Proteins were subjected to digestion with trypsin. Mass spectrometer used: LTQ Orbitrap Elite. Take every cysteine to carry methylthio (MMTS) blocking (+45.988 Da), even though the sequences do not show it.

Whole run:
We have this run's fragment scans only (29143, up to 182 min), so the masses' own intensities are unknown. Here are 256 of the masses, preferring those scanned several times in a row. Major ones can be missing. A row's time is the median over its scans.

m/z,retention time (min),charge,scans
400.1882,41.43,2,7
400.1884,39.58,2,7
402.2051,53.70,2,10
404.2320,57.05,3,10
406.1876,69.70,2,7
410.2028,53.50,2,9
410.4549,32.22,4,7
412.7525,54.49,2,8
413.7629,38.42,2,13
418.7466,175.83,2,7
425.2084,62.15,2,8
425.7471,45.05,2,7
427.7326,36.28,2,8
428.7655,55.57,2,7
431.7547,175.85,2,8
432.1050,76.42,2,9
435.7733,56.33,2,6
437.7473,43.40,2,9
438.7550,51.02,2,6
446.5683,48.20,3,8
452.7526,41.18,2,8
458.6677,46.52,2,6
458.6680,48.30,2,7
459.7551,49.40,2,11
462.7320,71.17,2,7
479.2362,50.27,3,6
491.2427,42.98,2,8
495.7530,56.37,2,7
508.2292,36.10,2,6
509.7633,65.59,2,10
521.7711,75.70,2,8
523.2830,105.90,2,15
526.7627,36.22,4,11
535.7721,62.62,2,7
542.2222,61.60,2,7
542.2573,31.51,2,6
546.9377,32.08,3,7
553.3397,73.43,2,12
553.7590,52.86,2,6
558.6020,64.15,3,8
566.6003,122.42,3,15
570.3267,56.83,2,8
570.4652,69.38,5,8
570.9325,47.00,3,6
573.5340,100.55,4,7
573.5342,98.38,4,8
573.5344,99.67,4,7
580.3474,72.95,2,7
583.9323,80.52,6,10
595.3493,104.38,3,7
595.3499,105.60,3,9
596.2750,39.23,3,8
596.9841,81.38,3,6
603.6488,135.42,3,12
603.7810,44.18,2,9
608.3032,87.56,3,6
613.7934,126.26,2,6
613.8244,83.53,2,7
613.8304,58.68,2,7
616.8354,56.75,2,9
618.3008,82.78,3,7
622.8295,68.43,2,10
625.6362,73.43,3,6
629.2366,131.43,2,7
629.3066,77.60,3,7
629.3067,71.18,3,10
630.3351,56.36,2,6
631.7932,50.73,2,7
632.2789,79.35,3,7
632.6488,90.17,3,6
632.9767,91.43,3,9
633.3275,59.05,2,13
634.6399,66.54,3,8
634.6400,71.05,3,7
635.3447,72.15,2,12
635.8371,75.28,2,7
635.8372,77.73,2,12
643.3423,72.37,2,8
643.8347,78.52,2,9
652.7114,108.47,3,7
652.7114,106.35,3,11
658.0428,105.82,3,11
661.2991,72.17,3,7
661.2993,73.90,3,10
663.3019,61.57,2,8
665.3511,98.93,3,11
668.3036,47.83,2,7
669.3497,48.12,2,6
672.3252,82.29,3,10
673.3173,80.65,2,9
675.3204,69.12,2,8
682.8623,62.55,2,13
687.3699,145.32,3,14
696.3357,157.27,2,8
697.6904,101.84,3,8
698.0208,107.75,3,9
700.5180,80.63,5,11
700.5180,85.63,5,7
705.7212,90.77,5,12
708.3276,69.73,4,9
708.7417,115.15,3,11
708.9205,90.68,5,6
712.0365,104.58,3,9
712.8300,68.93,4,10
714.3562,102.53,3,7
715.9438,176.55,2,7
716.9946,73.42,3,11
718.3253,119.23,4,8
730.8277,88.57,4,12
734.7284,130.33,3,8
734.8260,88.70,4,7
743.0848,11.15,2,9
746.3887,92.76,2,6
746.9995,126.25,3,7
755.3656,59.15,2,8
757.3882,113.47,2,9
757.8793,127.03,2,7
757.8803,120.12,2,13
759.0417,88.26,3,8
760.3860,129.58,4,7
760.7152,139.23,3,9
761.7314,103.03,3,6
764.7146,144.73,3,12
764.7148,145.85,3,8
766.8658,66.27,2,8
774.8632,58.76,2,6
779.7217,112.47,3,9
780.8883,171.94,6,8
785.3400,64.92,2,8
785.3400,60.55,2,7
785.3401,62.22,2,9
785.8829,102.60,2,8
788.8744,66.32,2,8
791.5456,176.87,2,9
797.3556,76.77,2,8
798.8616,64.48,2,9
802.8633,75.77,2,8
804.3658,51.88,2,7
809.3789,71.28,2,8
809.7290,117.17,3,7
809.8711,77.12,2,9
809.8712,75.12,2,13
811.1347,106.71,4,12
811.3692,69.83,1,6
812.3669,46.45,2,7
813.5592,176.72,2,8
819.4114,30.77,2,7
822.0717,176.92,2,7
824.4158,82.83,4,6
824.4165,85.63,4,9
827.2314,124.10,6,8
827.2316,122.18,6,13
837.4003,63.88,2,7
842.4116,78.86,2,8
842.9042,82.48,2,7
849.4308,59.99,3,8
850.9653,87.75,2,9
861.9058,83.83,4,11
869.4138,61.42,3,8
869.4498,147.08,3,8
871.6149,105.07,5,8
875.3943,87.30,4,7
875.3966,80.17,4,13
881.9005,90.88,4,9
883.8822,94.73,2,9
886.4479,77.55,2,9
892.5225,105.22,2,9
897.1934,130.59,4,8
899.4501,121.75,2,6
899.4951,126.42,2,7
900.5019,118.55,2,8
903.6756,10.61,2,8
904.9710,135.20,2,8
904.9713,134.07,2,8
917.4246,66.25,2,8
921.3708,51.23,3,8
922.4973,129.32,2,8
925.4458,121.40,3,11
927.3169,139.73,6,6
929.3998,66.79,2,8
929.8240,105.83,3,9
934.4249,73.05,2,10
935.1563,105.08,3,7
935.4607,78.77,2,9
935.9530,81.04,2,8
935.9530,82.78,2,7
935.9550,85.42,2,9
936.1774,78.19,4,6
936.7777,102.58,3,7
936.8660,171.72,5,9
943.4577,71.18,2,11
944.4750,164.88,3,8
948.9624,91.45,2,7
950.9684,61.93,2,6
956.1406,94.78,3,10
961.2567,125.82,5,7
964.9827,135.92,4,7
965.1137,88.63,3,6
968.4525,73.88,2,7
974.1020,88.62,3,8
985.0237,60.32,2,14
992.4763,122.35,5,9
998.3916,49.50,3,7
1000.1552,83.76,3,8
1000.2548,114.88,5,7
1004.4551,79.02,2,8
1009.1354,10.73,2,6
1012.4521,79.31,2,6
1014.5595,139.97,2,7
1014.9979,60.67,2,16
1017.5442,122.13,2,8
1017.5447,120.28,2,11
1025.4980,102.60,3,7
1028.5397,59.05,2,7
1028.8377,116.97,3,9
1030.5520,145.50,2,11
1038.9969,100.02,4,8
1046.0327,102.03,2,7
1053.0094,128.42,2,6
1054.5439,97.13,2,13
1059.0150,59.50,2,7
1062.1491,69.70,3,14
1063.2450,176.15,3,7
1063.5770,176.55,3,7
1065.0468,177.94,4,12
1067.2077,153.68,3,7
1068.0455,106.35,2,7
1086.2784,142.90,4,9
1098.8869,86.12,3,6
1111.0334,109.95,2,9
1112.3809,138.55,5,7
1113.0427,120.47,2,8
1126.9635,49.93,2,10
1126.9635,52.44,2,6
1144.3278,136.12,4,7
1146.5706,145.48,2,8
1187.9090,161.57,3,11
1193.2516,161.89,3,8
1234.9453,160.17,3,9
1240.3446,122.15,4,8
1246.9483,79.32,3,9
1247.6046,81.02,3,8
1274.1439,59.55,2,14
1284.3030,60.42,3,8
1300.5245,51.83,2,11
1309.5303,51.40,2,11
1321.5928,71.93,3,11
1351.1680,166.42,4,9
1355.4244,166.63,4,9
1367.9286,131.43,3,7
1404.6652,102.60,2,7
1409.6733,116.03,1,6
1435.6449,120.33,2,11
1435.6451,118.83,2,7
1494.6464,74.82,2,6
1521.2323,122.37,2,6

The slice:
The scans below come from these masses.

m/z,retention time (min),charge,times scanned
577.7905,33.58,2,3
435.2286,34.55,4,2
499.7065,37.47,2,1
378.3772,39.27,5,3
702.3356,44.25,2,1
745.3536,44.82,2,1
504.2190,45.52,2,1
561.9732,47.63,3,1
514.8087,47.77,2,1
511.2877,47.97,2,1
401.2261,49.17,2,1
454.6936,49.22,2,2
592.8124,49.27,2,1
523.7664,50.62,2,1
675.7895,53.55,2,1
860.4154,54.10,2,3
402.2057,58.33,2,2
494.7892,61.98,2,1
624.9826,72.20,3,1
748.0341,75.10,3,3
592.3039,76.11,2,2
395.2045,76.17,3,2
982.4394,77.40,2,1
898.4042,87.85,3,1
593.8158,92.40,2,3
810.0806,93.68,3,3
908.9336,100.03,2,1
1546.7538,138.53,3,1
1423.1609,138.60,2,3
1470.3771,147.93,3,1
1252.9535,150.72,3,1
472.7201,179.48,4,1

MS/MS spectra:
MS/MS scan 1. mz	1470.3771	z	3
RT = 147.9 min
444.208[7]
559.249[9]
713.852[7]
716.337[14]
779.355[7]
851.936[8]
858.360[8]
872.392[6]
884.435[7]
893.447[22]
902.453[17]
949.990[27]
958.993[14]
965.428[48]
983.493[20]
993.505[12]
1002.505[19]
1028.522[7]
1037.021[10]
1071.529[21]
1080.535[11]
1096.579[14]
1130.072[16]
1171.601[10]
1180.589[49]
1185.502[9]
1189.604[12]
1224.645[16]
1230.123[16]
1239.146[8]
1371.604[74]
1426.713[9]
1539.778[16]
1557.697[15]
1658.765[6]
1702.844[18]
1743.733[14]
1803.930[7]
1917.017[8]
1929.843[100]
Sequences that fit: {"ELKAAMTSLGFEAKN[Ammonia-loss]QTIYQMISDLDTDGSGQIDFAEFLK": "20%", "ELKAAMTSLGFEAKNQ[Ammonia-loss]TIYQMISDLDTDGSGQIDFAEFLK": "10%"}
Positional isomers that this scan does not fully resolve.
Marked peaks (first sequence):
444.208[7] unknown
559.249[9] unknown
713.852[7] y13++
716.337[14] unknown
779.355[7] unknown
851.936[8] b16++
858.360[8] unknown
872.392[6] unknown
884.435[7] unknown
893.447[22] b17-H2O++
902.453[17] b17++
949.990[27] b18-H2O++
958.993[14] b18++
965.428[48] unknown
983.493[20] unknown
993.505[12] unknown
1002.505[19] unknown
1028.522[7] unknown
1037.021[10] unknown
1071.529[21] unknown
1080.535[11] unknown
1096.579[14] unknown
1130.072[16] unknown
1171.601[10] unknown
1180.589[49] unknown
1185.502[9] unknown
1189.604[12] unknown
1224.645[16] unknown
1230.123[16] unknown
1239.146[8] unknown
1371.604[74] unknown
1426.713[9] y13
1539.778[16] unknown
1557.697[15] unknown
1658.765[6] unknown
1702.844[18] b16
1743.733[14] unknown
1803.930[7] b17
1917.017[8] b18
1929.843[100] unknown

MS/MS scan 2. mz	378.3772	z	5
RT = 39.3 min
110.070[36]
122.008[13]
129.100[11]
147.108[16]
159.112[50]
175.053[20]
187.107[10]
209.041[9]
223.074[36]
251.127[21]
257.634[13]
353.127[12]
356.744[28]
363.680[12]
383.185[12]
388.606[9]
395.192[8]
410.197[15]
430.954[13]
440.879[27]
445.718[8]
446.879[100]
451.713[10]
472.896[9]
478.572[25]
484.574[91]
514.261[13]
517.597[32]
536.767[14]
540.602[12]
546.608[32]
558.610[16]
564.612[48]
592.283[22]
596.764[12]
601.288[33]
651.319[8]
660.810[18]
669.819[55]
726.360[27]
Sequences that fit: {"TCSVLHEGLHNHHTEK": "99%"}
Marked peaks:
110.070[36] imm H
122.008[13] unknown
129.100[11] unknown
147.108[16] unknown
159.112[50] int(SV-CO)
175.053[20] unknown
187.107[10] int(SV)
209.041[9] unknown
223.074[36] unknown
251.127[21] unknown
257.634[13] y4++
353.127[12] unknown
356.744[28] unknown
363.680[12] unknown
383.185[12] y6++
388.606[9] unknown
395.192[8] unknown
410.197[15] unknown
430.954[13] unknown
440.879[27] unknown
445.718[8] unknown
446.879[100] y11+++
451.713[10] y7++
472.896[9] unknown
478.572[25] unknown
484.574[91] y12+++
514.261[13] y4
517.597[32] y13+++
536.767[14] y9++
540.602[12] unknown
546.608[32] y14+++
558.610[16] unknown
564.612[48] unknown
592.283[22] y10-H2O++
596.764[12] unknown
601.288[33] y10++
651.319[8] y5
660.810[18] y11-H2O++
669.819[55] y11++
726.360[27] y12++

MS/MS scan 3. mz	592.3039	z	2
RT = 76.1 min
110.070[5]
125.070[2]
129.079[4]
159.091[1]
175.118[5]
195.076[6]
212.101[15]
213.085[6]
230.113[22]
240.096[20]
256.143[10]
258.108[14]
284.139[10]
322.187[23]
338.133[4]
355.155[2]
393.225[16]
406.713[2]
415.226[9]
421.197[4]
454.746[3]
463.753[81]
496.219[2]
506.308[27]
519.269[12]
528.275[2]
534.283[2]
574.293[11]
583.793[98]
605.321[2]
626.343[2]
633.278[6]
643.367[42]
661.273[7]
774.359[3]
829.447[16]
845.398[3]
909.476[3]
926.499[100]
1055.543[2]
Sequences that fit: {"QEPWHLAFR": "99%"}
Marked peaks:
110.070[5] imm H
125.070[2] unknown
129.079[4] unknown
159.091[1] imm W
175.118[5] y1
195.076[6] unknown
212.101[15] unknown
213.085[6] unknown
230.113[22] a2
240.096[20] b2-H2O
256.143[10] int(PW-CO)
258.108[14] b2
284.139[10] int(PW)
322.187[23] y2
338.133[4] b3-NH3
355.155[2] unknown
393.225[16] y3
406.713[2] y6-NH3++
415.226[9] y6++
421.197[4] int(PWH)
454.746[3] unknown
463.753[81] y7++
496.219[2] unknown
506.308[27] y4
519.269[12] y8-H2O++
528.275[2] y8++
534.283[2] int(PWHL)
574.293[11] unknown
583.793[98] p-NH3++
605.321[2] int(PWHLA)
626.343[2] y5-NH3
633.278[6] unknown
643.367[42] y5
661.273[7] b5-NH3
774.359[3] b6-NH3
829.447[16] y6
845.398[3] b7-NH3
909.476[3] y7-NH3
926.499[100] y7
1055.543[2] y8

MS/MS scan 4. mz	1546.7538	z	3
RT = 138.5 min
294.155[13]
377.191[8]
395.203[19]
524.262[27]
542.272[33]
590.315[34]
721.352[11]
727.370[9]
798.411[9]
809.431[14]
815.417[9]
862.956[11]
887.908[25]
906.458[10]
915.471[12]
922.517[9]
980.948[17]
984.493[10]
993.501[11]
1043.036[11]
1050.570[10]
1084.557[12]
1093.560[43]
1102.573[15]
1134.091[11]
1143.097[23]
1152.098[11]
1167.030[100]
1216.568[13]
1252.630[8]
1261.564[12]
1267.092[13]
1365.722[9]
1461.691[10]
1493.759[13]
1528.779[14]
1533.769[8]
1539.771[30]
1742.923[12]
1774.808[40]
Sequences that fit: {"NQPHNPISDWVTEQQWQAICDLDKLPNFTGIINAFTHNGK picked at isotope +2": "55%"}
Marked peaks:
294.155[13] unknown
377.191[8] unknown
395.203[19] unknown
524.262[27] unknown
542.272[33] unknown
590.315[34] unknown
721.352[11] unknown
727.370[9] unknown
798.411[9] unknown
809.431[14] unknown
815.417[9] unknown
862.956[11] unknown
887.908[25] b15++
906.458[10] unknown
915.471[12] unknown
922.517[9] unknown
980.948[17] b16++
984.493[10] y9-NH3
993.501[11] unknown
1043.036[11] unknown
1050.570[10] y19++
1084.557[12] unknown
1093.560[43] unknown
1102.573[15] unknown
1134.091[11] unknown
1143.097[23] unknown
1152.098[11] unknown
1167.030[100] unknown
1216.568[13] unknown
1252.630[8] unknown
1261.564[12] unknown
1267.092[13] unknown
1365.722[9] unknown
1461.691[10] unknown
1493.759[13] unknown
1528.779[14] unknown
1533.769[8] y14
1539.771[30] unknown
1742.923[12] unknown
1774.808[40] b15

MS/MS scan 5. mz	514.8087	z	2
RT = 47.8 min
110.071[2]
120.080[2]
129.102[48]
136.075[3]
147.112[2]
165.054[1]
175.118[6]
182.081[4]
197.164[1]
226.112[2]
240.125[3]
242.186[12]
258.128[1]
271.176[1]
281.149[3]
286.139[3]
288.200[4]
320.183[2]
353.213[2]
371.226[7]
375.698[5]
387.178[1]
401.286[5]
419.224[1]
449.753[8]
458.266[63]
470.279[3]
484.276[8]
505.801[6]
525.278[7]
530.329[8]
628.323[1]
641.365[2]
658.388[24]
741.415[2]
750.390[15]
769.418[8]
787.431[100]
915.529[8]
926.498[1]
Sequences that fit: {"KLEEQILR": "70%"}
Marked peaks:
110.071[2] unknown
120.080[2] unknown
129.102[48] unknown
136.075[3] unknown
147.112[2] unknown
165.054[1] unknown
175.118[6] y1
182.081[4] unknown
197.164[1] unknown
226.112[2] unknown
240.125[3] unknown
242.186[12] b2
258.128[1] unknown
271.176[1] y2-NH3
281.149[3] unknown
286.139[3] unknown
288.200[4] y2
320.183[2] unknown
353.213[2] b3-H2O
371.226[7] b3
375.698[5] unknown
387.178[1] unknown
401.286[5] y3
419.224[1] unknown
449.753[8] unknown
458.266[63] unknown
470.279[3] unknown
484.276[8] int(EQIL)
505.801[6] p-H2O++
525.278[7] unknown
530.329[8] unknown
628.323[1] b5
641.365[2] y5-NH3
658.388[24] y5
741.415[2] b6
750.390[15] unknown
769.418[8] y6-H2O
787.431[100] y6
915.529[8] unknown
926.498[1] unknown

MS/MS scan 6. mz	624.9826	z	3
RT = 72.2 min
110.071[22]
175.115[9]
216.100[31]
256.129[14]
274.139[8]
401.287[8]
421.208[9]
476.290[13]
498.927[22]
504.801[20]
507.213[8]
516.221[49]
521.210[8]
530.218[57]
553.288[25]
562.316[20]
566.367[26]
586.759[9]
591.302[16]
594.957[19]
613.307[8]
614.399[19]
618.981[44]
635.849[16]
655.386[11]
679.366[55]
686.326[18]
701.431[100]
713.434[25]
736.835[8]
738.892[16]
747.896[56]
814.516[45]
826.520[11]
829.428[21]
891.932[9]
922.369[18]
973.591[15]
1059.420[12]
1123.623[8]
Sequences that fit: {"TNYHSFN[Deamidated]GHISNVILR": "99%"}
Marked peaks:
110.071[22] imm H
175.115[9] unknown
216.100[31] b2
256.129[14] unknown
274.139[8] unknown
401.287[8] y3
421.208[9] unknown
476.290[13] y8++
498.927[22] unknown
504.801[20] y9++
507.213[8] unknown
516.221[49] b4
521.210[8] b9-H2O++
530.218[57] b9++
553.288[25] y14+++
562.316[20] y10++
566.367[26] unknown
586.759[9] b10++
591.302[16] y15+++
594.957[19] unknown
613.307[8] unknown
614.399[19] y5
618.981[44] p-H2O+++
635.849[16] y11++
655.386[11] unknown
679.366[55] y12++
686.326[18] unknown
701.431[100] y6
713.434[25] unknown
736.835[8] b13++
738.892[16] y13-H2O++
747.896[56] y13++
814.516[45] y7
826.520[11] unknown
829.428[21] y14++
891.932[9] unknown
922.369[18] b8
973.591[15] unknown
1059.420[12] b9
1123.623[8] y10

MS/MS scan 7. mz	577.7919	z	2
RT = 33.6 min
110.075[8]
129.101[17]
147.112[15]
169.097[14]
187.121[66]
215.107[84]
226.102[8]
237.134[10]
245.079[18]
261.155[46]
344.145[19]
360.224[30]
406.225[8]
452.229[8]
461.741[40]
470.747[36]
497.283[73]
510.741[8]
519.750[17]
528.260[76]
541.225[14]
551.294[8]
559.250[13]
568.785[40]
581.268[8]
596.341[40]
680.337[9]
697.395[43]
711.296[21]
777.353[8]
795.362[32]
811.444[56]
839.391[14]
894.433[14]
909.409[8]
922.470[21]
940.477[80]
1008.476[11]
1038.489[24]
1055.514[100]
Sequences that fit: {"VDENTVHVNK": "99%"}
Marked peaks:
110.075[8] unknown
129.101[17] y1-H2O
147.112[15] y1
169.097[14] unknown
187.121[66] unknown
215.107[84] unknown
226.102[8] unknown
237.134[10] int(VH)
245.079[18] int(DE)
261.155[46] y2
344.145[19] b3
360.224[30] y3
406.225[8] y7++
452.229[8] unknown
461.741[40] y8-H2O++
470.747[36] y8++
497.283[73] y4
510.741[8] unknown
519.750[17] y9-NH3++
528.260[76] y9++
541.225[14] b5-H2O
551.294[8] unknown
559.250[13] unknown
568.785[40] p-H2O++
581.268[8] unknown
596.341[40] unknown
680.337[9] unknown
697.395[43] y6
711.296[21] unknown
777.353[8] b7-H2O
795.362[32] b7
811.444[56] y7
839.391[14] unknown
894.433[14] b8
909.409[8] unknown
922.470[21] y8-H2O
940.477[80] y8
1008.476[11] b9
1038.489[24] y9-NH3
1055.514[100] y9

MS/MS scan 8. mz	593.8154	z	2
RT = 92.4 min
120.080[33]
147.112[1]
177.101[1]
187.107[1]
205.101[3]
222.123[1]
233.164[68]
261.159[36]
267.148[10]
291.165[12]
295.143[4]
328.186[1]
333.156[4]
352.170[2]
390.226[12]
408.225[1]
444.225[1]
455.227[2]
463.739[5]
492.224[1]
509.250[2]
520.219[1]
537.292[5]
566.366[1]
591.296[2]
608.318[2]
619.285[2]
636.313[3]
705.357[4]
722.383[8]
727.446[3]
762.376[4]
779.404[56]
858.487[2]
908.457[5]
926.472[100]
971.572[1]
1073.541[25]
Sequences that fit: {"IFFGQGFVGSK": "99%"}
Marked peaks:
120.080[33] imm F
147.112[1] y1
177.101[1] unknown
187.107[1] unknown
205.101[3] unknown
222.123[1] unknown
233.164[68] a2
261.159[36] b2
267.148[10] int(FF-CO)
291.165[12] y3
295.143[4] int(FF)
328.186[1] unknown
333.156[4] int(FGQ)
352.170[2] unknown
390.226[12] unknown
408.225[1] b3
444.225[1] unknown
455.227[2] y9-NH3++
463.739[5] y9++
492.224[1] unknown
509.250[2] unknown
520.219[1] unknown
537.292[5] unknown
566.366[1] unknown
591.296[2] unknown
608.318[2] unknown
619.285[2] unknown
636.313[3] unknown
705.357[4] y7-NH3
722.383[8] y7
727.446[3] unknown
762.376[4] y8-NH3
779.404[56] y8
858.487[2] unknown
908.457[5] y9-H2O
926.472[100] y9
971.572[1] unknown
1073.541[25] y10

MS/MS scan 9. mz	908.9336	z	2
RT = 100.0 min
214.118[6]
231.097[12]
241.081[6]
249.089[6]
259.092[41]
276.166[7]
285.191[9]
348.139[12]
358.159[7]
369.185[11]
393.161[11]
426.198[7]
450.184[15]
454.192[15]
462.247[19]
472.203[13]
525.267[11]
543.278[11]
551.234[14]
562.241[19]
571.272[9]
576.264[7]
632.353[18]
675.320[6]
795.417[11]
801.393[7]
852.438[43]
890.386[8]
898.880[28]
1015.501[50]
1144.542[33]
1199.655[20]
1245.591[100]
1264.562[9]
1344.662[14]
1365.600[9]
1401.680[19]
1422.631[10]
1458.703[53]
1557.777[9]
Sequences that fit: {"EEVGGVTEYGYGLWTR picked at isotope +1": "99%"}
Marked peaks:
214.118[6] int(VGG)
231.097[12] a2
241.081[6] b2-H2O
249.089[6] unknown
259.092[41] b2
276.166[7] y2
285.191[9] unknown
348.139[12] unknown
358.159[7] b3
369.185[11] unknown
393.161[11] unknown
426.198[7] unknown
450.184[15] unknown
454.192[15] b5-H2O
462.247[19] y3
472.203[13] b5
525.267[11] unknown
543.278[11] a6
551.234[14] unknown
562.241[19] unknown
571.272[9] b6
576.264[7] unknown
632.353[18] y5
675.320[6] unknown
795.417[11] y6
801.393[7] unknown
852.438[43] y7
890.386[8] unknown
898.880[28] unknown
1015.501[50] y8
1144.542[33] y9
1199.655[20] unknown
1245.591[100] y10
1264.562[9] unknown
1344.662[14] y11
1365.600[9] unknown
1401.680[19] y12
1422.631[10] unknown
1458.703[53] y13
1557.777[9] y14

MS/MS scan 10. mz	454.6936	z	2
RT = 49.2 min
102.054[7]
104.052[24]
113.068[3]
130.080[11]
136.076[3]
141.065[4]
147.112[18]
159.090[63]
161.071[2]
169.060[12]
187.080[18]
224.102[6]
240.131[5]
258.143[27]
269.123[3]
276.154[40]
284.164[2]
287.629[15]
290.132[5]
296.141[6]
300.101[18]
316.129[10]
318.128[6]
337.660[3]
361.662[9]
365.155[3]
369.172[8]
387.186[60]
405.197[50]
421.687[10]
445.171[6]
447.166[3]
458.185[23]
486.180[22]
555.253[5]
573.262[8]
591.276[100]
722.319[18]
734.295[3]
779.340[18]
Sequences that fit: {"EGMWEEK": "99%"}
Marked peaks:
102.054[7] a1
104.052[24] imm M
113.068[3] unknown
130.080[11] unknown
136.076[3] unknown
141.065[4] unknown
147.112[18] y1
159.090[63] imm W
161.071[2] unknown
169.060[12] b2-H2O
187.080[18] unknown
224.102[6] unknown
240.131[5] unknown
258.143[27] y2-H2O
269.123[3] unknown
276.154[40] y2
284.164[2] unknown
287.629[15] y4-NH3++
290.132[5] int(MW-CO)
296.141[6] y4++
300.101[18] b3-H2O
316.129[10] int(WE)
318.128[6] int(MW)
337.660[3] unknown
361.662[9] y5++
365.155[3] unknown
369.172[8] unknown
387.186[60] y3-H2O
405.197[50] y3
421.687[10] unknown
445.171[6] int(WEE)
447.166[3] int(MWE)
458.185[23] unknown
486.180[22] b4-H2O
555.253[5] unknown
573.262[8] y4-H2O
591.276[100] y4
722.319[18] y5
734.295[3] unknown
779.340[18] y6

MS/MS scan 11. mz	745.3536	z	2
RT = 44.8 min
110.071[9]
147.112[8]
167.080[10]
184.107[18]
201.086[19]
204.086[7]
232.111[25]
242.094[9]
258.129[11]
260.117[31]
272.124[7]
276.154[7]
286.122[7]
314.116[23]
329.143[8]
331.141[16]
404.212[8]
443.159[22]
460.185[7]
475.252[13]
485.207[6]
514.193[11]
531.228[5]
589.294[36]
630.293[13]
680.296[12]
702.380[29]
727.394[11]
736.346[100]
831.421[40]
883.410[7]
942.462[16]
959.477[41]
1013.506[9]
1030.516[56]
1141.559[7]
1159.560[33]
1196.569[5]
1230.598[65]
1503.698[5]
Sequences that fit: {"QMAEAQEINAQEK": "99%"}
Marked peaks:
110.071[9] unknown
147.112[8] y1
167.080[10] unknown
184.107[18] unknown
201.086[19] int(AE)
204.086[7] unknown
232.111[25] a2
242.094[9] b2-H2O
258.129[11] unknown
260.117[31] unknown
272.124[7] int(AEA)
276.154[7] y2
286.122[7] unknown
314.116[23] b3-NH3
329.143[8] int(EAQ)
331.141[16] b3
404.212[8] y3
443.159[22] b4-NH3
460.185[7] b4
475.252[13] y4
485.207[6] unknown
514.193[11] b5-NH3
531.228[5] b5
589.294[36] y5
630.293[13] unknown
680.296[12] unknown
702.380[29] y6
727.394[11] unknown
736.346[100] p-H2O++
831.421[40] y7
883.410[7] b8-H2O
942.462[16] y8-NH3
959.477[41] y8
1013.506[9] unknown
1030.516[56] y9
1141.559[7] y10-H2O
1159.560[33] y10
1196.569[5] unknown
1230.598[65] y11
1503.698[5] unknown

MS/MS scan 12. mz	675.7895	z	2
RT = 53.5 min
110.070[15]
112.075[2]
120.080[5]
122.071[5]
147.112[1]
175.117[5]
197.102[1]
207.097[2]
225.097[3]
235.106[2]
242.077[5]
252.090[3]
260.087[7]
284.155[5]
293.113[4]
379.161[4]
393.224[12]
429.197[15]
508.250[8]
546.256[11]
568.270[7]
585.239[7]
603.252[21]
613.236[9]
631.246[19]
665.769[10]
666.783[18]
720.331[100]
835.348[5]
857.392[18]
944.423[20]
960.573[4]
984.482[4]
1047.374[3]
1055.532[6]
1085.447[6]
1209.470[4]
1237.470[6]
Sequences that fit: {"GSDFSHPDDAFR": "99%"}
Marked peaks:
110.070[15] imm H
112.075[2] unknown
120.080[5] imm F
122.071[5] unknown
147.112[1] unknown
175.117[5] y1
197.102[1] int(SH-CO)
207.097[2] unknown
225.097[3] int(SH)
235.106[2] int(FS)
242.077[5] b3-H2O
252.090[3] unknown
260.087[7] b3
284.155[5] unknown
293.113[4] unknown
379.161[4] unknown
393.224[12] y3
429.197[15] y7++
508.250[8] y4
546.256[11] unknown
568.270[7] unknown
585.239[7] unknown
603.252[21] a6
613.236[9] b6-H2O
631.246[19] b6
665.769[10] unknown
666.783[18] p-H2O++
720.331[100] y6
835.348[5] unknown
857.392[18] y7
944.423[20] y8
960.573[4] unknown
984.482[4] unknown
1047.374[3] unknown
1055.532[6] unknown
1085.447[6] unknown
1209.470[4] unknown
1237.470[6] unknown

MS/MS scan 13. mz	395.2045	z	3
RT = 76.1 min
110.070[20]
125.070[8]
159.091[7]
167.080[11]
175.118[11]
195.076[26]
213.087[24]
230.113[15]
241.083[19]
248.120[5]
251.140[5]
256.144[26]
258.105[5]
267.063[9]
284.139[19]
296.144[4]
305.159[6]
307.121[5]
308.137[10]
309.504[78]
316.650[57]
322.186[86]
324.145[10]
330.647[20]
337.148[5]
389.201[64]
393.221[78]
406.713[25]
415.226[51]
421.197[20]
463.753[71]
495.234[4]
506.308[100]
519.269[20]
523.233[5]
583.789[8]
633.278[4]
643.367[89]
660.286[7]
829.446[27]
Same neutral mass as scan 3, in a different charge state and at about the same time. Shared peaks include that scan's y1, y2, y3, y4, y5, y6, y6++ and y7++.
Sequences that fit: {"QEPWHLAFR": "99%"}
Marked peaks:
110.070[20] imm H
125.070[8] unknown
159.091[7] imm W
167.080[11] unknown
175.118[11] y1
195.076[26] unknown
213.087[24] unknown
230.113[15] a2
241.083[19] b2-NH3
248.120[5] unknown
251.140[5] unknown
256.144[26] int(PW-CO)
258.105[5] b2
267.063[9] unknown
284.139[19] int(PW)
296.144[4] unknown
305.159[6] y2-NH3
307.121[5] unknown
308.137[10] unknown
309.504[78] y7+++
316.650[57] unknown
322.186[86] y2
324.145[10] int(WH)
330.647[20] b5-H2O++
337.148[5] b3-H2O
389.201[64] p-H2O+++
393.221[78] y3
406.713[25] y6-NH3++
415.226[51] y6++
421.197[20] int(PWH)
463.753[71] y7++
495.234[4] unknown
506.308[100] y4
519.269[20] y8-H2O++
523.233[5] b4-H2O
583.789[8] unknown
633.278[4] unknown
643.367[89] y5
660.286[7] b5-H2O
829.446[27] y6

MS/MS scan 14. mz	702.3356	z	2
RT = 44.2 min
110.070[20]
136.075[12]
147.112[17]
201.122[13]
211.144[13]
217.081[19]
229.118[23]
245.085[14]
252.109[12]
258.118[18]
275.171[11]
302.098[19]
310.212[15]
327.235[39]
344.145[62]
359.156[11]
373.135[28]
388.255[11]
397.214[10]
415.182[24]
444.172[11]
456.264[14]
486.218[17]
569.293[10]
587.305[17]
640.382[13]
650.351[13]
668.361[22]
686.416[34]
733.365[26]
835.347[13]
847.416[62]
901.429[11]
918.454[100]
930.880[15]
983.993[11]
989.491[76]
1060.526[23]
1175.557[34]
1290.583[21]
Sequences that fit: {"LDDAAANSEELQK": "99%"}
Marked peaks:
110.070[20] unknown
136.075[12] unknown
147.112[17] y1
201.122[13] a2
211.144[13] unknown
217.081[19] int(SE)
229.118[23] b2
245.085[14] unknown
252.109[12] unknown
258.118[18] unknown
275.171[11] y2
302.098[19] int(DDA)
310.212[15] unknown
327.235[39] unknown
344.145[62] b3
359.156[11] unknown
373.135[28] int(DDAA)
388.255[11] y3
397.214[10] unknown
415.182[24] b4
444.172[11] unknown
456.264[14] unknown
486.218[17] b5
569.293[10] unknown
587.305[17] unknown
640.382[13] unknown
650.351[13] unknown
668.361[22] unknown
686.416[34] unknown
733.365[26] y6
835.347[13] unknown
847.416[62] y7
901.429[11] y8-NH3
918.454[100] y8
930.880[15] unknown
983.993[11] unknown
989.491[76] y9
1060.526[23] y10
1175.557[34] y11
1290.583[21] y12

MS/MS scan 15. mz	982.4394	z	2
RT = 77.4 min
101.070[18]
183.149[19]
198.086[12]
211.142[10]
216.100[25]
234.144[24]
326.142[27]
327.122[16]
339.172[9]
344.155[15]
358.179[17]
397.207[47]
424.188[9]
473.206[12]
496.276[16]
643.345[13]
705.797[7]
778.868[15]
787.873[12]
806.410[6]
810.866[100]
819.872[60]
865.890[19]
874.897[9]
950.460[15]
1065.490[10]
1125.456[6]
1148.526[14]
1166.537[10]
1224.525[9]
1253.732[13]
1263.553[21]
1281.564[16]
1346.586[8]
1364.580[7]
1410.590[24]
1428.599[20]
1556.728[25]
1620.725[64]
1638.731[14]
Sequences that fit: no peptide assigned

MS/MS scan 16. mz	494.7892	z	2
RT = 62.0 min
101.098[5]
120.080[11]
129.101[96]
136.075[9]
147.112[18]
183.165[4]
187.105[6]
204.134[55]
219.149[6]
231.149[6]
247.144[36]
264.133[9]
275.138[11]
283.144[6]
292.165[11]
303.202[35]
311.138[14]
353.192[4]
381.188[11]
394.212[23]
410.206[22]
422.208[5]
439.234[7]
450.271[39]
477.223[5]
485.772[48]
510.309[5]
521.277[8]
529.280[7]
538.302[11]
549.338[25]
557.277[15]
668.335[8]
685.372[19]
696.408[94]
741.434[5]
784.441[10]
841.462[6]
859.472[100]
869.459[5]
Sequences that fit: {"KYFVFVGK picked at isotope +1": "99%"}
Marked peaks:
101.098[5] unknown
120.080[11] imm F
129.101[96] y1-H2O
136.075[9] imm Y
147.112[18] y1
183.165[4] unknown
187.105[6] y2-NH3
204.134[55] y2
219.149[6] int(FV-CO)
231.149[6] unknown
247.144[36] int(FV)
264.133[9] unknown
275.138[11] b2-NH3
283.144[6] int(YF-CO)
292.165[11] b2
303.202[35] y3
311.138[14] int(YF)
353.192[4] unknown
381.188[11] unknown
394.212[23] int(FVF)
410.206[22] int(YFV)
422.208[5] b3-NH3
439.234[7] b3
450.271[39] y4
477.223[5] unknown
485.772[48] p-NH3++
510.309[5] a4
521.277[8] b4-NH3
529.280[7] unknown
538.302[11] b4
549.338[25] y5
557.277[15] int(YFVF)
668.335[8] b5-NH3
685.372[19] b5
696.408[94] y6
741.434[5] unknown
784.441[10] b6
841.462[6] b7
859.472[100] y7
869.459[5] unknown

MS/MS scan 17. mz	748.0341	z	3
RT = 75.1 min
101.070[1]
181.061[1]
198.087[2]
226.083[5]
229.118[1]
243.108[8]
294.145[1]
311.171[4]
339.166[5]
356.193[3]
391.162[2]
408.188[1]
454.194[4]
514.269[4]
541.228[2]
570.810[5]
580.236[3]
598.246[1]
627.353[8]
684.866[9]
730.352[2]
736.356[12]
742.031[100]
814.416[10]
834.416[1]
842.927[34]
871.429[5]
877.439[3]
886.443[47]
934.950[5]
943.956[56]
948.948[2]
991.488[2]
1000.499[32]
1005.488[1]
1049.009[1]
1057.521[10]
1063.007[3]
Sequences that fit: {"QNLDSGMQDILRPGETQPSR": "99%"}
Marked peaks:
101.070[1] a1
181.061[1] unknown
198.087[2] unknown
226.083[5] b2-NH3
229.118[1] int(LD)
243.108[8] b2
294.145[1] unknown
311.171[4] unknown
339.166[5] b3-NH3
356.193[3] b3
391.162[2] unknown
408.188[1] unknown
454.194[4] b4-NH3
514.269[4] y9++
541.228[2] b5-NH3
570.810[5] y10++
580.236[3] unknown
598.246[1] b6-NH3
627.353[8] y11++
684.866[9] y12++
730.352[2] unknown
736.356[12] unknown
742.031[100] p-H2O+++
814.416[10] y14++
834.416[1] y15-NH3++
842.927[34] y15++
871.429[5] y8
877.439[3] y16-H2O++
886.443[47] y16++
934.950[5] y17-H2O++
943.956[56] y17++
948.948[2] unknown
991.488[2] y18-H2O++
1000.499[32] y18++
1005.488[1] unknown
1049.009[1] y19-NH3++
1057.521[10] y19++
1063.007[3] unknown

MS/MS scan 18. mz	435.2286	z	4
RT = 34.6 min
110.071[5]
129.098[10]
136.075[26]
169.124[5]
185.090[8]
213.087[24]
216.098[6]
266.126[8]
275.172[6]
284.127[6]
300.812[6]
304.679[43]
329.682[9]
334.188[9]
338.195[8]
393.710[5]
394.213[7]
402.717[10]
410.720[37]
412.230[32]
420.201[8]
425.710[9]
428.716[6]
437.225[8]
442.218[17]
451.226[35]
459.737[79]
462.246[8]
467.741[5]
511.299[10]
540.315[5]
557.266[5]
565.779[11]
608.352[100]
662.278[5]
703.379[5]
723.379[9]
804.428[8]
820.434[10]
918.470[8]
Sequences that fit: {"KKP[Oxidation]ADFTNPDPVHQK": "55%"}
Marked peaks:
110.071[5] imm H
129.098[10] unknown
136.075[26] unknown
169.124[5] unknown
185.090[8] int(P[Oxidation]A)
213.087[24] int(PD)
216.098[6] int(TN)
266.126[8] int(HQ)
275.172[6] y2
284.127[6] unknown
300.812[6] unknown
304.679[43] y5++
329.682[9] unknown
334.188[9] int(PVH)
338.195[8] unknown
393.710[5] b7-H2O++
394.213[7] unknown
402.717[10] b7++
410.720[37] y7++
412.230[32] y3
420.201[8] unknown
425.710[9] unknown
428.716[6] unknown
437.225[8] unknown
442.218[17] unknown
451.226[35] b8-NH3++
459.737[79] b8++
462.246[8] int(PVHQ)
467.741[5] y8++
511.299[10] y4
540.315[5] unknown
557.266[5] b10-NH3++
565.779[11] b10++
608.352[100] y5
662.278[5] int(P[Oxidation]ADFTN)
703.379[5] b6
723.379[9] y6
804.428[8] b7
820.434[10] y7
918.470[8] b8

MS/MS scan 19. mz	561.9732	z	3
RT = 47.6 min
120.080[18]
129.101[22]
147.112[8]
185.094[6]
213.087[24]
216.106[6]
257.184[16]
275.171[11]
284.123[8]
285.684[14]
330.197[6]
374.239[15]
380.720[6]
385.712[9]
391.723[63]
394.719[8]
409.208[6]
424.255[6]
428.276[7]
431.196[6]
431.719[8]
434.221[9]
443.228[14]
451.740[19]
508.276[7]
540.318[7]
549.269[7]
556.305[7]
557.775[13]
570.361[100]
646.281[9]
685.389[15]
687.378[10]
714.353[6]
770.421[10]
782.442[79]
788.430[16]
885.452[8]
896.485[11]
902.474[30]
Sequences that fit: {"KKPADFTNPDPVVQK": "99%"}
Marked peaks:
120.080[18] imm F
129.101[22] b2++
147.112[8] y1
185.094[6] int(PD-CO)
213.087[24] int(PD)
216.106[6] unknown
257.184[16] unknown
275.171[11] y2
284.123[8] int(PAD)
285.684[14] y5++
330.197[6] unknown
374.239[15] y3
380.720[6] unknown
385.712[9] b7-H2O++
391.723[63] y7++
394.719[8] b7++
409.208[6] int(PDPV)
424.255[6] int(PVVQ)
428.276[7] unknown
431.196[6] unknown
431.719[8] unknown
434.221[9] unknown
443.228[14] b8-NH3++
451.740[19] b8++
508.276[7] int(PDPVV)
540.318[7] b5
549.269[7] b10-NH3++
556.305[7] p-NH3+++
557.775[13] b10++
570.361[100] y5
646.281[9] int(PADFTN)
685.389[15] y6
687.378[10] b6
714.353[6] y13++
770.421[10] b7-H2O
782.442[79] y7
788.430[16] b7
885.452[8] b8-NH3
896.485[11] y8
902.474[30] b8

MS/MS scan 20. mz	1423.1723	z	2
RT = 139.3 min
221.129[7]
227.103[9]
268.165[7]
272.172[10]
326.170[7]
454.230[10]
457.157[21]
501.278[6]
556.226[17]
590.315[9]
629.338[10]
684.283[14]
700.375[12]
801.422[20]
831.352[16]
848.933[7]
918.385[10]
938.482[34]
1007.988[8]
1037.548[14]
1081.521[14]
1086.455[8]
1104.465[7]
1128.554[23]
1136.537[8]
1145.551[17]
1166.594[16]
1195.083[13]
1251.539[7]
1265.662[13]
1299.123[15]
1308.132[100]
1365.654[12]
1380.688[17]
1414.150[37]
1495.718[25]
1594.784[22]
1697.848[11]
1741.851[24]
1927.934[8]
Sequences that fit: {"DDPEVQFSWFVDDVEVHTAQTKPR": "90%"}
Marked peaks:
221.129[7] unknown
227.103[9] int(PE)
268.165[7] unknown
272.172[10] y2
326.170[7] int(PEV)
454.230[10] int(PEVQ)
457.157[21] b4
501.278[6] unknown
556.226[17] b5
590.315[9] unknown
629.338[10] unknown
684.283[14] b6
700.375[12] unknown
801.422[20] unknown
831.352[16] b7
848.933[7] unknown
918.385[10] b8
938.482[34] unknown
1007.988[8] y17++
1037.548[14] unknown
1081.521[14] y18++
1086.455[8] b9-H2O
1104.465[7] b9
1128.554[23] unknown
1136.537[8] unknown
1145.551[17] y19++
1166.594[16] unknown
1195.083[13] y20++
1251.539[7] b10
1265.662[13] unknown
1299.123[15] y22-H2O++
1308.132[100] y22++
1365.654[12] y23++
1380.688[17] unknown
1414.150[37] p-H2O++
1495.718[25] unknown
1594.784[22] unknown
1697.848[11] unknown
1741.851[24] unknown
1927.934[8] y16

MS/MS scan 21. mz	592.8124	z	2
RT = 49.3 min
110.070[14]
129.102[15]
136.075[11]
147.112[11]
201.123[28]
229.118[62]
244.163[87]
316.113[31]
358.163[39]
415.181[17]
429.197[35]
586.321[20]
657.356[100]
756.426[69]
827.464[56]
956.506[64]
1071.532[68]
Sequences that fit: {"IDEAVAQVDPK": "99%"}
Marked peaks:
110.070[14] unknown
129.102[15] y1-H2O
136.075[11] unknown
147.112[11] y1
201.123[28] a2
229.118[62] b2
244.163[87] y2
316.113[31] int(DEA)
358.163[39] b3
415.181[17] int(DEAV)
429.197[35] b4
586.321[20] y5
657.356[100] y6
756.426[69] y7
827.464[56] y8
956.506[64] y9
1071.532[68] y10

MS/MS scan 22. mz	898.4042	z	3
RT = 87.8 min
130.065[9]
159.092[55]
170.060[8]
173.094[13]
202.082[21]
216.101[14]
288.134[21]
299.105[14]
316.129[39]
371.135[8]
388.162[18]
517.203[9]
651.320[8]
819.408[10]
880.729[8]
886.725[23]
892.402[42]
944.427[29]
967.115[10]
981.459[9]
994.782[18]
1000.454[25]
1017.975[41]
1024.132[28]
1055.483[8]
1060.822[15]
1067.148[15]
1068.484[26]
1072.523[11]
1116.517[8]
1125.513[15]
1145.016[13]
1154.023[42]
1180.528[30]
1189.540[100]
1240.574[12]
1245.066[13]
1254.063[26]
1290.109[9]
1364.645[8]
Sequences that fit: {"WEAGNTFTCSVLHEGLHNHHTEK": "90%"}
Marked peaks:
130.065[9] unknown
159.092[55] imm W
170.060[8] unknown
173.094[13] unknown
202.082[21] unknown
216.101[14] unknown
288.134[21] a2
299.105[14] unknown
316.129[39] b2
371.135[8] unknown
388.162[18] unknown
517.203[9] unknown
651.320[8] y5
819.408[10] y14++
880.729[8] unknown
886.725[23] unknown
892.402[42] p-H2O+++
944.427[29] y16++
967.115[10] unknown
981.459[9] unknown
994.782[18] unknown
1000.454[25] unknown
1017.975[41] y17++
1024.132[28] unknown
1055.483[8] unknown
1060.822[15] unknown
1067.148[15] unknown
1068.484[26] y18++
1072.523[11] y9
1116.517[8] y19-H2O++
1125.513[15] y19++
1145.016[13] y20-H2O++
1154.023[42] y20++
1180.528[30] y21-H2O++
1189.540[100] y21++
1240.574[12] unknown
1245.066[13] y22-H2O++
1254.063[26] y22++
1290.109[9] unknown
1364.645[8] unknown

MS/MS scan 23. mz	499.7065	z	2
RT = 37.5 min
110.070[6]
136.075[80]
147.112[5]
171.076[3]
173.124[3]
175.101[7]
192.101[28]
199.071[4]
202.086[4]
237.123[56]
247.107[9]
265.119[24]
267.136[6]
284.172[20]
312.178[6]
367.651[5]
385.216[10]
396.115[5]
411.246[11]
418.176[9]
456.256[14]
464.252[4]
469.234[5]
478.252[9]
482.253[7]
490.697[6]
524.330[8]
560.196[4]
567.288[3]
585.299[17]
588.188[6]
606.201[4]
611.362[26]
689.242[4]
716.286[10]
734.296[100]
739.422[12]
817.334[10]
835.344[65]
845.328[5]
Sequences that fit: {"YTCEATHK": "99%"}
Marked peaks:
110.070[6] imm H
136.075[80] imm Y
147.112[5] y1
171.076[3] unknown
173.124[3] unknown
175.101[7] unknown
192.101[28] unknown
199.071[4] unknown
202.086[4] unknown
237.123[56] a2
247.107[9] b2-H2O
265.119[24] b2
267.136[6] unknown
284.172[20] y2
312.178[6] unknown
367.651[5] y6++
385.216[10] y3
396.115[5] unknown
411.246[11] unknown
418.176[9] y7++
456.256[14] y4
464.252[4] unknown
469.234[5] unknown
478.252[9] unknown
482.253[7] unknown
490.697[6] p-H2O++
524.330[8] unknown
560.196[4] unknown
567.288[3] y5-H2O
585.299[17] y5
588.188[6] unknown
606.201[4] unknown
611.362[26] unknown
689.242[4] unknown
716.286[10] y6-H2O
734.296[100] y6
739.422[12] unknown
817.334[10] y7-H2O
835.344[65] y7
845.328[5] unknown

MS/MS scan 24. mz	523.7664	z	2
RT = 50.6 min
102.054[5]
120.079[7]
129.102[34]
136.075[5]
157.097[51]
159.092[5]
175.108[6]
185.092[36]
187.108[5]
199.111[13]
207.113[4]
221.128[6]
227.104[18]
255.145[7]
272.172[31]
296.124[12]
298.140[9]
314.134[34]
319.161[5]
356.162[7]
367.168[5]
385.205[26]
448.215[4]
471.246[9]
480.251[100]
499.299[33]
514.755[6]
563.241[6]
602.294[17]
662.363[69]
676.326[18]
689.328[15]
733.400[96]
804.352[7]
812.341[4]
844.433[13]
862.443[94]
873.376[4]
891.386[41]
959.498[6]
Sequences that fit: {"SPEAYNIPR": "99%"}
Marked peaks:
102.054[5] imm E
120.079[7] unknown
129.102[34] unknown
136.075[5] imm Y
157.097[51] a2
159.092[5] unknown
175.108[6] unknown
185.092[36] b2
187.108[5] unknown
199.111[13] unknown
207.113[4] unknown
221.128[6] unknown
227.104[18] int(PE)
255.145[7] y2-NH3
272.172[31] y2
296.124[12] b3-H2O
298.140[9] int(PEA)
314.134[34] b3
319.161[5] unknown
356.162[7] unknown
367.168[5] unknown
385.205[26] unknown
448.215[4] unknown
471.246[9] y8-H2O++
480.251[100] y8++
499.299[33] y4
514.755[6] unknown
563.241[6] unknown
602.294[17] unknown
662.363[69] y5
676.326[18] unknown
689.328[15] unknown
733.400[96] y6
804.352[7] unknown
812.341[4] unknown
844.433[13] y7-H2O
862.443[94] y7
873.376[4] unknown
891.386[41] unknown
959.498[6] y8

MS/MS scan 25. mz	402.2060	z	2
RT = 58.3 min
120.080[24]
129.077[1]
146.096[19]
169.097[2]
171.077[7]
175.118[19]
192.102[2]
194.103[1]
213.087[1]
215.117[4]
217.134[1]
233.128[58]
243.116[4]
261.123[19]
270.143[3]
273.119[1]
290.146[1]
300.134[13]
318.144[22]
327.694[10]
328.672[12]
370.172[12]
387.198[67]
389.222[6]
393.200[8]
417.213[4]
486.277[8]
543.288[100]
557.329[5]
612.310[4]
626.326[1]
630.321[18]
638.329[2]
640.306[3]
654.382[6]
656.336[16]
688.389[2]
Sequences that fit: {"[Delta:H(2)C(2)]-FSGVPDR": "80%"}
Marked peaks:
120.080[24] imm F
129.077[1] unknown
146.096[19] a1
169.097[2] unknown
171.077[7] unknown
175.118[19] y1
192.102[2] unknown
194.103[1] unknown
213.087[1] int(PD)
215.117[4] unknown
217.134[1] unknown
233.128[58] a2
243.116[4] b2-H2O
261.123[19] b2
270.143[3] unknown
273.119[1] y2-NH3
290.146[1] y2
300.134[13] b3-H2O
318.144[22] b3
327.694[10] unknown
328.672[12] unknown
370.172[12] y3-NH3
387.198[67] y3
389.222[6] unknown
393.200[8] p-H2O++
417.213[4] b4
486.277[8] unknown
543.288[100] y5
557.329[5] unknown
612.310[4] y6-H2O
626.326[1] unknown
630.321[18] y6
638.329[2] unknown
640.306[3] unknown
654.382[6] unknown
656.336[16] unknown
688.389[2] unknown

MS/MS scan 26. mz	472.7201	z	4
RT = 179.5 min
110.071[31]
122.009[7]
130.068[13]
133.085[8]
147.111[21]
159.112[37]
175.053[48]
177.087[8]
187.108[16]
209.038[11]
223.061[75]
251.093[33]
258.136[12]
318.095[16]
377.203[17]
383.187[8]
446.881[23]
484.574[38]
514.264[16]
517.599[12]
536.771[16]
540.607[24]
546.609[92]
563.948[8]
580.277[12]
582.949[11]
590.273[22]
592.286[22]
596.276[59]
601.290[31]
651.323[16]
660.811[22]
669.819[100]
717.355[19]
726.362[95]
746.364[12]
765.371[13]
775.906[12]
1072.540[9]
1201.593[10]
Same neutral mass as scan 2, at another charge, but 140 min later. Recurring here: that scan's y9++, y10++, y11++, y11+++, y12++, y12+++, y13+++ and y14+++.
Sequences that fit: {"TCSVLHEGLHNHHTEK": "99%"}
Marked peaks:
110.071[31] imm H
122.009[7] unknown
130.068[13] y2-NH3++
133.085[8] unknown
147.111[21] y1
159.112[37] int(SV-CO)
175.053[48] unknown
177.087[8] unknown
187.108[16] int(SV)
209.038[11] unknown
223.061[75] a2
251.093[33] unknown
258.136[12] unknown
318.095[16] unknown
377.203[17] y3
383.187[8] y6++
446.881[23] y11+++
484.574[38] y12+++
514.264[16] y4
517.599[12] y13+++
536.771[16] y9++
540.607[24] unknown
546.609[92] y14+++
563.948[8] unknown
580.277[12] unknown
582.949[11] unknown
590.273[22] unknown
592.286[22] y10-H2O++
596.276[59] y15+++
601.290[31] y10++
651.323[16] y5
660.811[22] y11-H2O++
669.819[100] y11++
717.355[19] y12-H2O++
726.362[95] y12++
746.364[12] unknown
765.371[13] y6
775.906[12] y13++
1072.540[9] y9
1201.593[10] y10

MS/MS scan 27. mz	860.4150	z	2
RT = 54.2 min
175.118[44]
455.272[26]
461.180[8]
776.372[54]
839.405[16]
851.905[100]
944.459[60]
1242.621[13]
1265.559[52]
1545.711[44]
Sequences that fit: {"LANRPNYDNIAMGDR": "90%"}
Marked peaks:
175.118[44] y1
455.272[26] b4
461.180[8] y4-NH3
776.372[54] y7
839.405[16] unknown
851.905[100] p-NH3++
944.459[60] b8
1242.621[13] b11
1265.559[52] y11
1545.711[44] b14

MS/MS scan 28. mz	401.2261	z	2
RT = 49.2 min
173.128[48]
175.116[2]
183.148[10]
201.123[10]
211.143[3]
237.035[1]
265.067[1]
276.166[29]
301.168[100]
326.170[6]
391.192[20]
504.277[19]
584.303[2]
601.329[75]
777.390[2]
Sequences that fit: {"SLPIDTR": "98%"}
Marked peaks:
173.128[48] a2
175.116[2] y1
183.148[10] int(LP-CO)
201.123[10] b2
211.143[3] int(LP)
237.035[1] unknown
265.067[1] unknown
276.166[29] y2
301.168[100] y5++
326.170[6] int(PID)
391.192[20] y3
504.277[19] y4
584.303[2] y5-NH3
601.329[75] y5
777.390[2] unknown

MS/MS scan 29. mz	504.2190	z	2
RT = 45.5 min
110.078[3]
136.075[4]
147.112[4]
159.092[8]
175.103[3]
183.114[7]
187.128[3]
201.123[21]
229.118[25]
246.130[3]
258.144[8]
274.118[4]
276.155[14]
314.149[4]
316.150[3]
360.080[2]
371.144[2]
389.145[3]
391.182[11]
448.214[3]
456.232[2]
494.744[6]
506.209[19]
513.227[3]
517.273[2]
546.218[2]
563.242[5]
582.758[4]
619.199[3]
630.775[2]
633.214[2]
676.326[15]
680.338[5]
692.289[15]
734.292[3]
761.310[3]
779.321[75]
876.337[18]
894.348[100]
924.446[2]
Sequences that fit: {"IDSWDDEK": "99%"}
Marked peaks:
110.078[3] unknown
136.075[4] unknown
147.112[4] y1
159.092[8] imm W
175.103[3] unknown
183.114[7] unknown
187.128[3] unknown
201.123[21] a2
229.118[25] b2
246.130[3] unknown
258.144[8] y2-H2O
274.118[4] int(SW)
276.155[14] y2
314.149[4] unknown
316.150[3] b3
360.080[2] unknown
371.144[2] unknown
389.145[3] int(DSW)
391.182[11] y3
448.214[3] unknown
456.232[2] unknown
494.744[6] unknown
506.209[19] y4
513.227[3] unknown
517.273[2] unknown
546.218[2] unknown
563.242[5] unknown
582.758[4] unknown
619.199[3] unknown
630.775[2] unknown
633.214[2] unknown
676.326[15] unknown
680.338[5] unknown
692.289[15] y5
734.292[3] unknown
761.310[3] y6-H2O
779.321[75] y6
876.337[18] y7-H2O
894.348[100] y7
924.446[2] unknown

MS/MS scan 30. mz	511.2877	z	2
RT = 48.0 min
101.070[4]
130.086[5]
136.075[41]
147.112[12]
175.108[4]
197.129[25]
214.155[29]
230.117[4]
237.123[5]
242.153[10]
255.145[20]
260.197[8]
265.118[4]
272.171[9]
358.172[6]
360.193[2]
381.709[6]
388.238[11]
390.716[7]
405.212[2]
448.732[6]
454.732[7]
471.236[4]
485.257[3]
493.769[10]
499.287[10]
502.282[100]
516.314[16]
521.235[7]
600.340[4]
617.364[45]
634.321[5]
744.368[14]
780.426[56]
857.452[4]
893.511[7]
Sequences that fit: {"QLYTQQIK": "99%"}
Marked peaks:
101.070[4] a1
130.086[5] y1-NH3
136.075[41] imm Y
147.112[12] y1
175.108[4] unknown
197.129[25] unknown
214.155[29] a2
230.117[4] unknown
237.123[5] int(YT-CO)
242.153[10] b2
255.145[20] unknown
260.197[8] y2
265.118[4] int(YT)
272.171[9] unknown
358.172[6] int(TQQ)
360.193[2] unknown
381.709[6] y6-H2O++
388.238[11] unknown
390.716[7] y6++
405.212[2] b3
448.732[6] unknown
454.732[7] unknown
471.236[4] unknown
485.257[3] unknown
493.769[10] unknown
499.287[10] y4-NH3
502.282[100] p-H2O++
516.314[16] y4
521.235[7] int(YTQQ)
600.340[4] y5-NH3
617.364[45] y5
634.321[5] b5
744.368[14] b6-H2O
780.426[56] y6
857.452[4] b7-H2O
893.511[7] y7

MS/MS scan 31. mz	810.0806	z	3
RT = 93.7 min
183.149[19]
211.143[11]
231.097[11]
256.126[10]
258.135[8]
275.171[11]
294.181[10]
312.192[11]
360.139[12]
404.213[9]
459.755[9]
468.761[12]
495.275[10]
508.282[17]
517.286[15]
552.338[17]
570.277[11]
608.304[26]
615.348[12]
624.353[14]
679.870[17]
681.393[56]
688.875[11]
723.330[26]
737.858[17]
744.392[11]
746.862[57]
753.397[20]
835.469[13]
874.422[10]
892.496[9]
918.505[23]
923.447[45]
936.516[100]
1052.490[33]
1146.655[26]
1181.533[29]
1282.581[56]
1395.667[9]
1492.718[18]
Sequences that fit: {"KPAAAIEPGTPITEELSN[Deamidated]GFEQK": "99%"}
Marked peaks:
183.149[19] int(PI-CO)
211.143[11] int(PI)
231.097[11] int(TE)
256.126[10] unknown
258.135[8] unknown
275.171[11] y2
294.181[10] int(TPI-H2O)
312.192[11] int(TPI)
360.139[12] int(TEE)
404.213[9] y3
459.755[9] b10-H2O++
468.761[12] b10++
495.275[10] unknown
508.282[17] b11-H2O++
517.286[15] b11++
552.338[17] unknown
570.277[11] int(PITEE)
608.304[26] y5
615.348[12] b13-H2O++
624.353[14] b13++
679.870[17] b14-H2O++
681.393[56] b7
688.875[11] b14++
723.330[26] y6
737.858[17] y13-H2O++
744.392[11] b15-H2O++
746.862[57] y13++
753.397[20] b15++
835.469[13] b9
874.422[10] y16++
892.496[9] unknown
918.505[23] b10-H2O
923.447[45] y8
936.516[100] b10
1052.490[33] y9
1146.655[26] b12
1181.533[29] y10
1282.581[56] y11
1395.667[9] y12
1492.718[18] y13

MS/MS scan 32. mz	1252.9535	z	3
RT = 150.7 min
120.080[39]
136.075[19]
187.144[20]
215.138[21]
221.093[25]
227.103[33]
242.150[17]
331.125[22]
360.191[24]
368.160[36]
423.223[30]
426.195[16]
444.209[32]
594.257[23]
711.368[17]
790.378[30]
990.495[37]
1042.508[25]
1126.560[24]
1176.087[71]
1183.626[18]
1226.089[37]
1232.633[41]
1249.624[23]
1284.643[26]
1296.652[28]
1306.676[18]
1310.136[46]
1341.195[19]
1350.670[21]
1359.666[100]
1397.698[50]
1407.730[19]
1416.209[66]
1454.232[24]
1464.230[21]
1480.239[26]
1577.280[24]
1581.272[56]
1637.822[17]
Sequences that fit: {"NSEIIEVGEKNAACNILVNGHVDGPIWGLATHPSR": "30%"}
Marked peaks:
120.080[39] unknown
136.075[19] unknown
187.144[20] unknown
215.138[21] unknown
221.093[25] unknown
227.103[33] unknown
242.150[17] unknown
331.125[22] b3
360.191[24] unknown
368.160[36] unknown
423.223[30] unknown
426.195[16] b4-H2O
444.209[32] b4
594.257[23] unknown
711.368[17] unknown
790.378[30] unknown
990.495[37] unknown
1042.508[25] unknown
1126.560[24] unknown
1176.087[71] b22++
1183.626[18] unknown
1226.089[37] unknown
1232.633[41] unknown
1249.624[23] unknown
1284.643[26] b12
1296.652[28] unknown
1306.676[18] unknown
1310.136[46] unknown
1341.195[19] unknown
1350.670[21] unknown
1359.666[100] unknown
1397.698[50] unknown
1407.730[19] unknown
1416.209[66] unknown
1454.232[24] unknown
1464.230[21] unknown
1480.239[26] unknown
1577.280[24] unknown
1581.272[56] unknown
1637.822[17] unknown

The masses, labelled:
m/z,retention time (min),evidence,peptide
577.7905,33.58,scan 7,VDENTVHVNK
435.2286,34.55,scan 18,KKP[Oxidation]ADFTNPDPVHQK (uncertain)
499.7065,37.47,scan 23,YTCEATHK
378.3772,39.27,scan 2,TCSVLHEGLHNHHTEK
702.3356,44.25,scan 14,LDDAAANSEELQK
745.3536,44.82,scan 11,QMAEAQEINAQEK
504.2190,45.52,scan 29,IDSWDDEK
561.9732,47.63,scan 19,KKPADFTNPDPVVQK
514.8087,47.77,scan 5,KLEEQILR (uncertain)
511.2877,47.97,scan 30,QLYTQQIK
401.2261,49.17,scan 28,SLPIDTR
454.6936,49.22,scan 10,EGMWEEK
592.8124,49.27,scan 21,IDEAVAQVDPK
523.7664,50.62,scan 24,SPEAYNIPR
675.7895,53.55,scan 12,GSDFSHPDDAFR
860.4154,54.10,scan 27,LANRPNYDNIAMGDR
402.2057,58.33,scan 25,[Delta:H(2)C(2)]-FSGVPDR (uncertain)
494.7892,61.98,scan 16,KYFVFVGK picked at isotope +1
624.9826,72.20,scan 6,TNYHSFN[Deamidated]GHISNVILR
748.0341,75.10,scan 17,QNLDSGMQDILRPGETQPSR
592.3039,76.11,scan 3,QEPWHLAFR
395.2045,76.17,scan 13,QEPWHLAFR
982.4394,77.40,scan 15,unassigned
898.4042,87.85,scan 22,WEAGNTFTCSVLHEGLHNHHTEK
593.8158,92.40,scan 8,IFFGQGFVGSK
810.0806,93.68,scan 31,KPAAAIEPGTPITEELSN[Deamidated]GFEQK
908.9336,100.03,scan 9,EEVGGVTEYGYGLWTR picked at isotope +1
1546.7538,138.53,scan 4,NQPHNPISDWVTEQQWQAICDLDKLPNFTGIINAFTHNGK picked at isotope +2 (uncertain)
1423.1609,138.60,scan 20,DDPEVQFSWFVDDVEVHTAQTKPR
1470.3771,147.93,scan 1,ELKAAMTSLGFEAKN[Ammonia-loss]QTIYQMISDLDTDGSGQIDFAEFLK (only a guess)
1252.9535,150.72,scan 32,NSEIIEVGEKNAACNILVNGHVDGPIWGLATHPSR (only a guess)
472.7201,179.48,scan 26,TCSVLHEGLHNHHTEK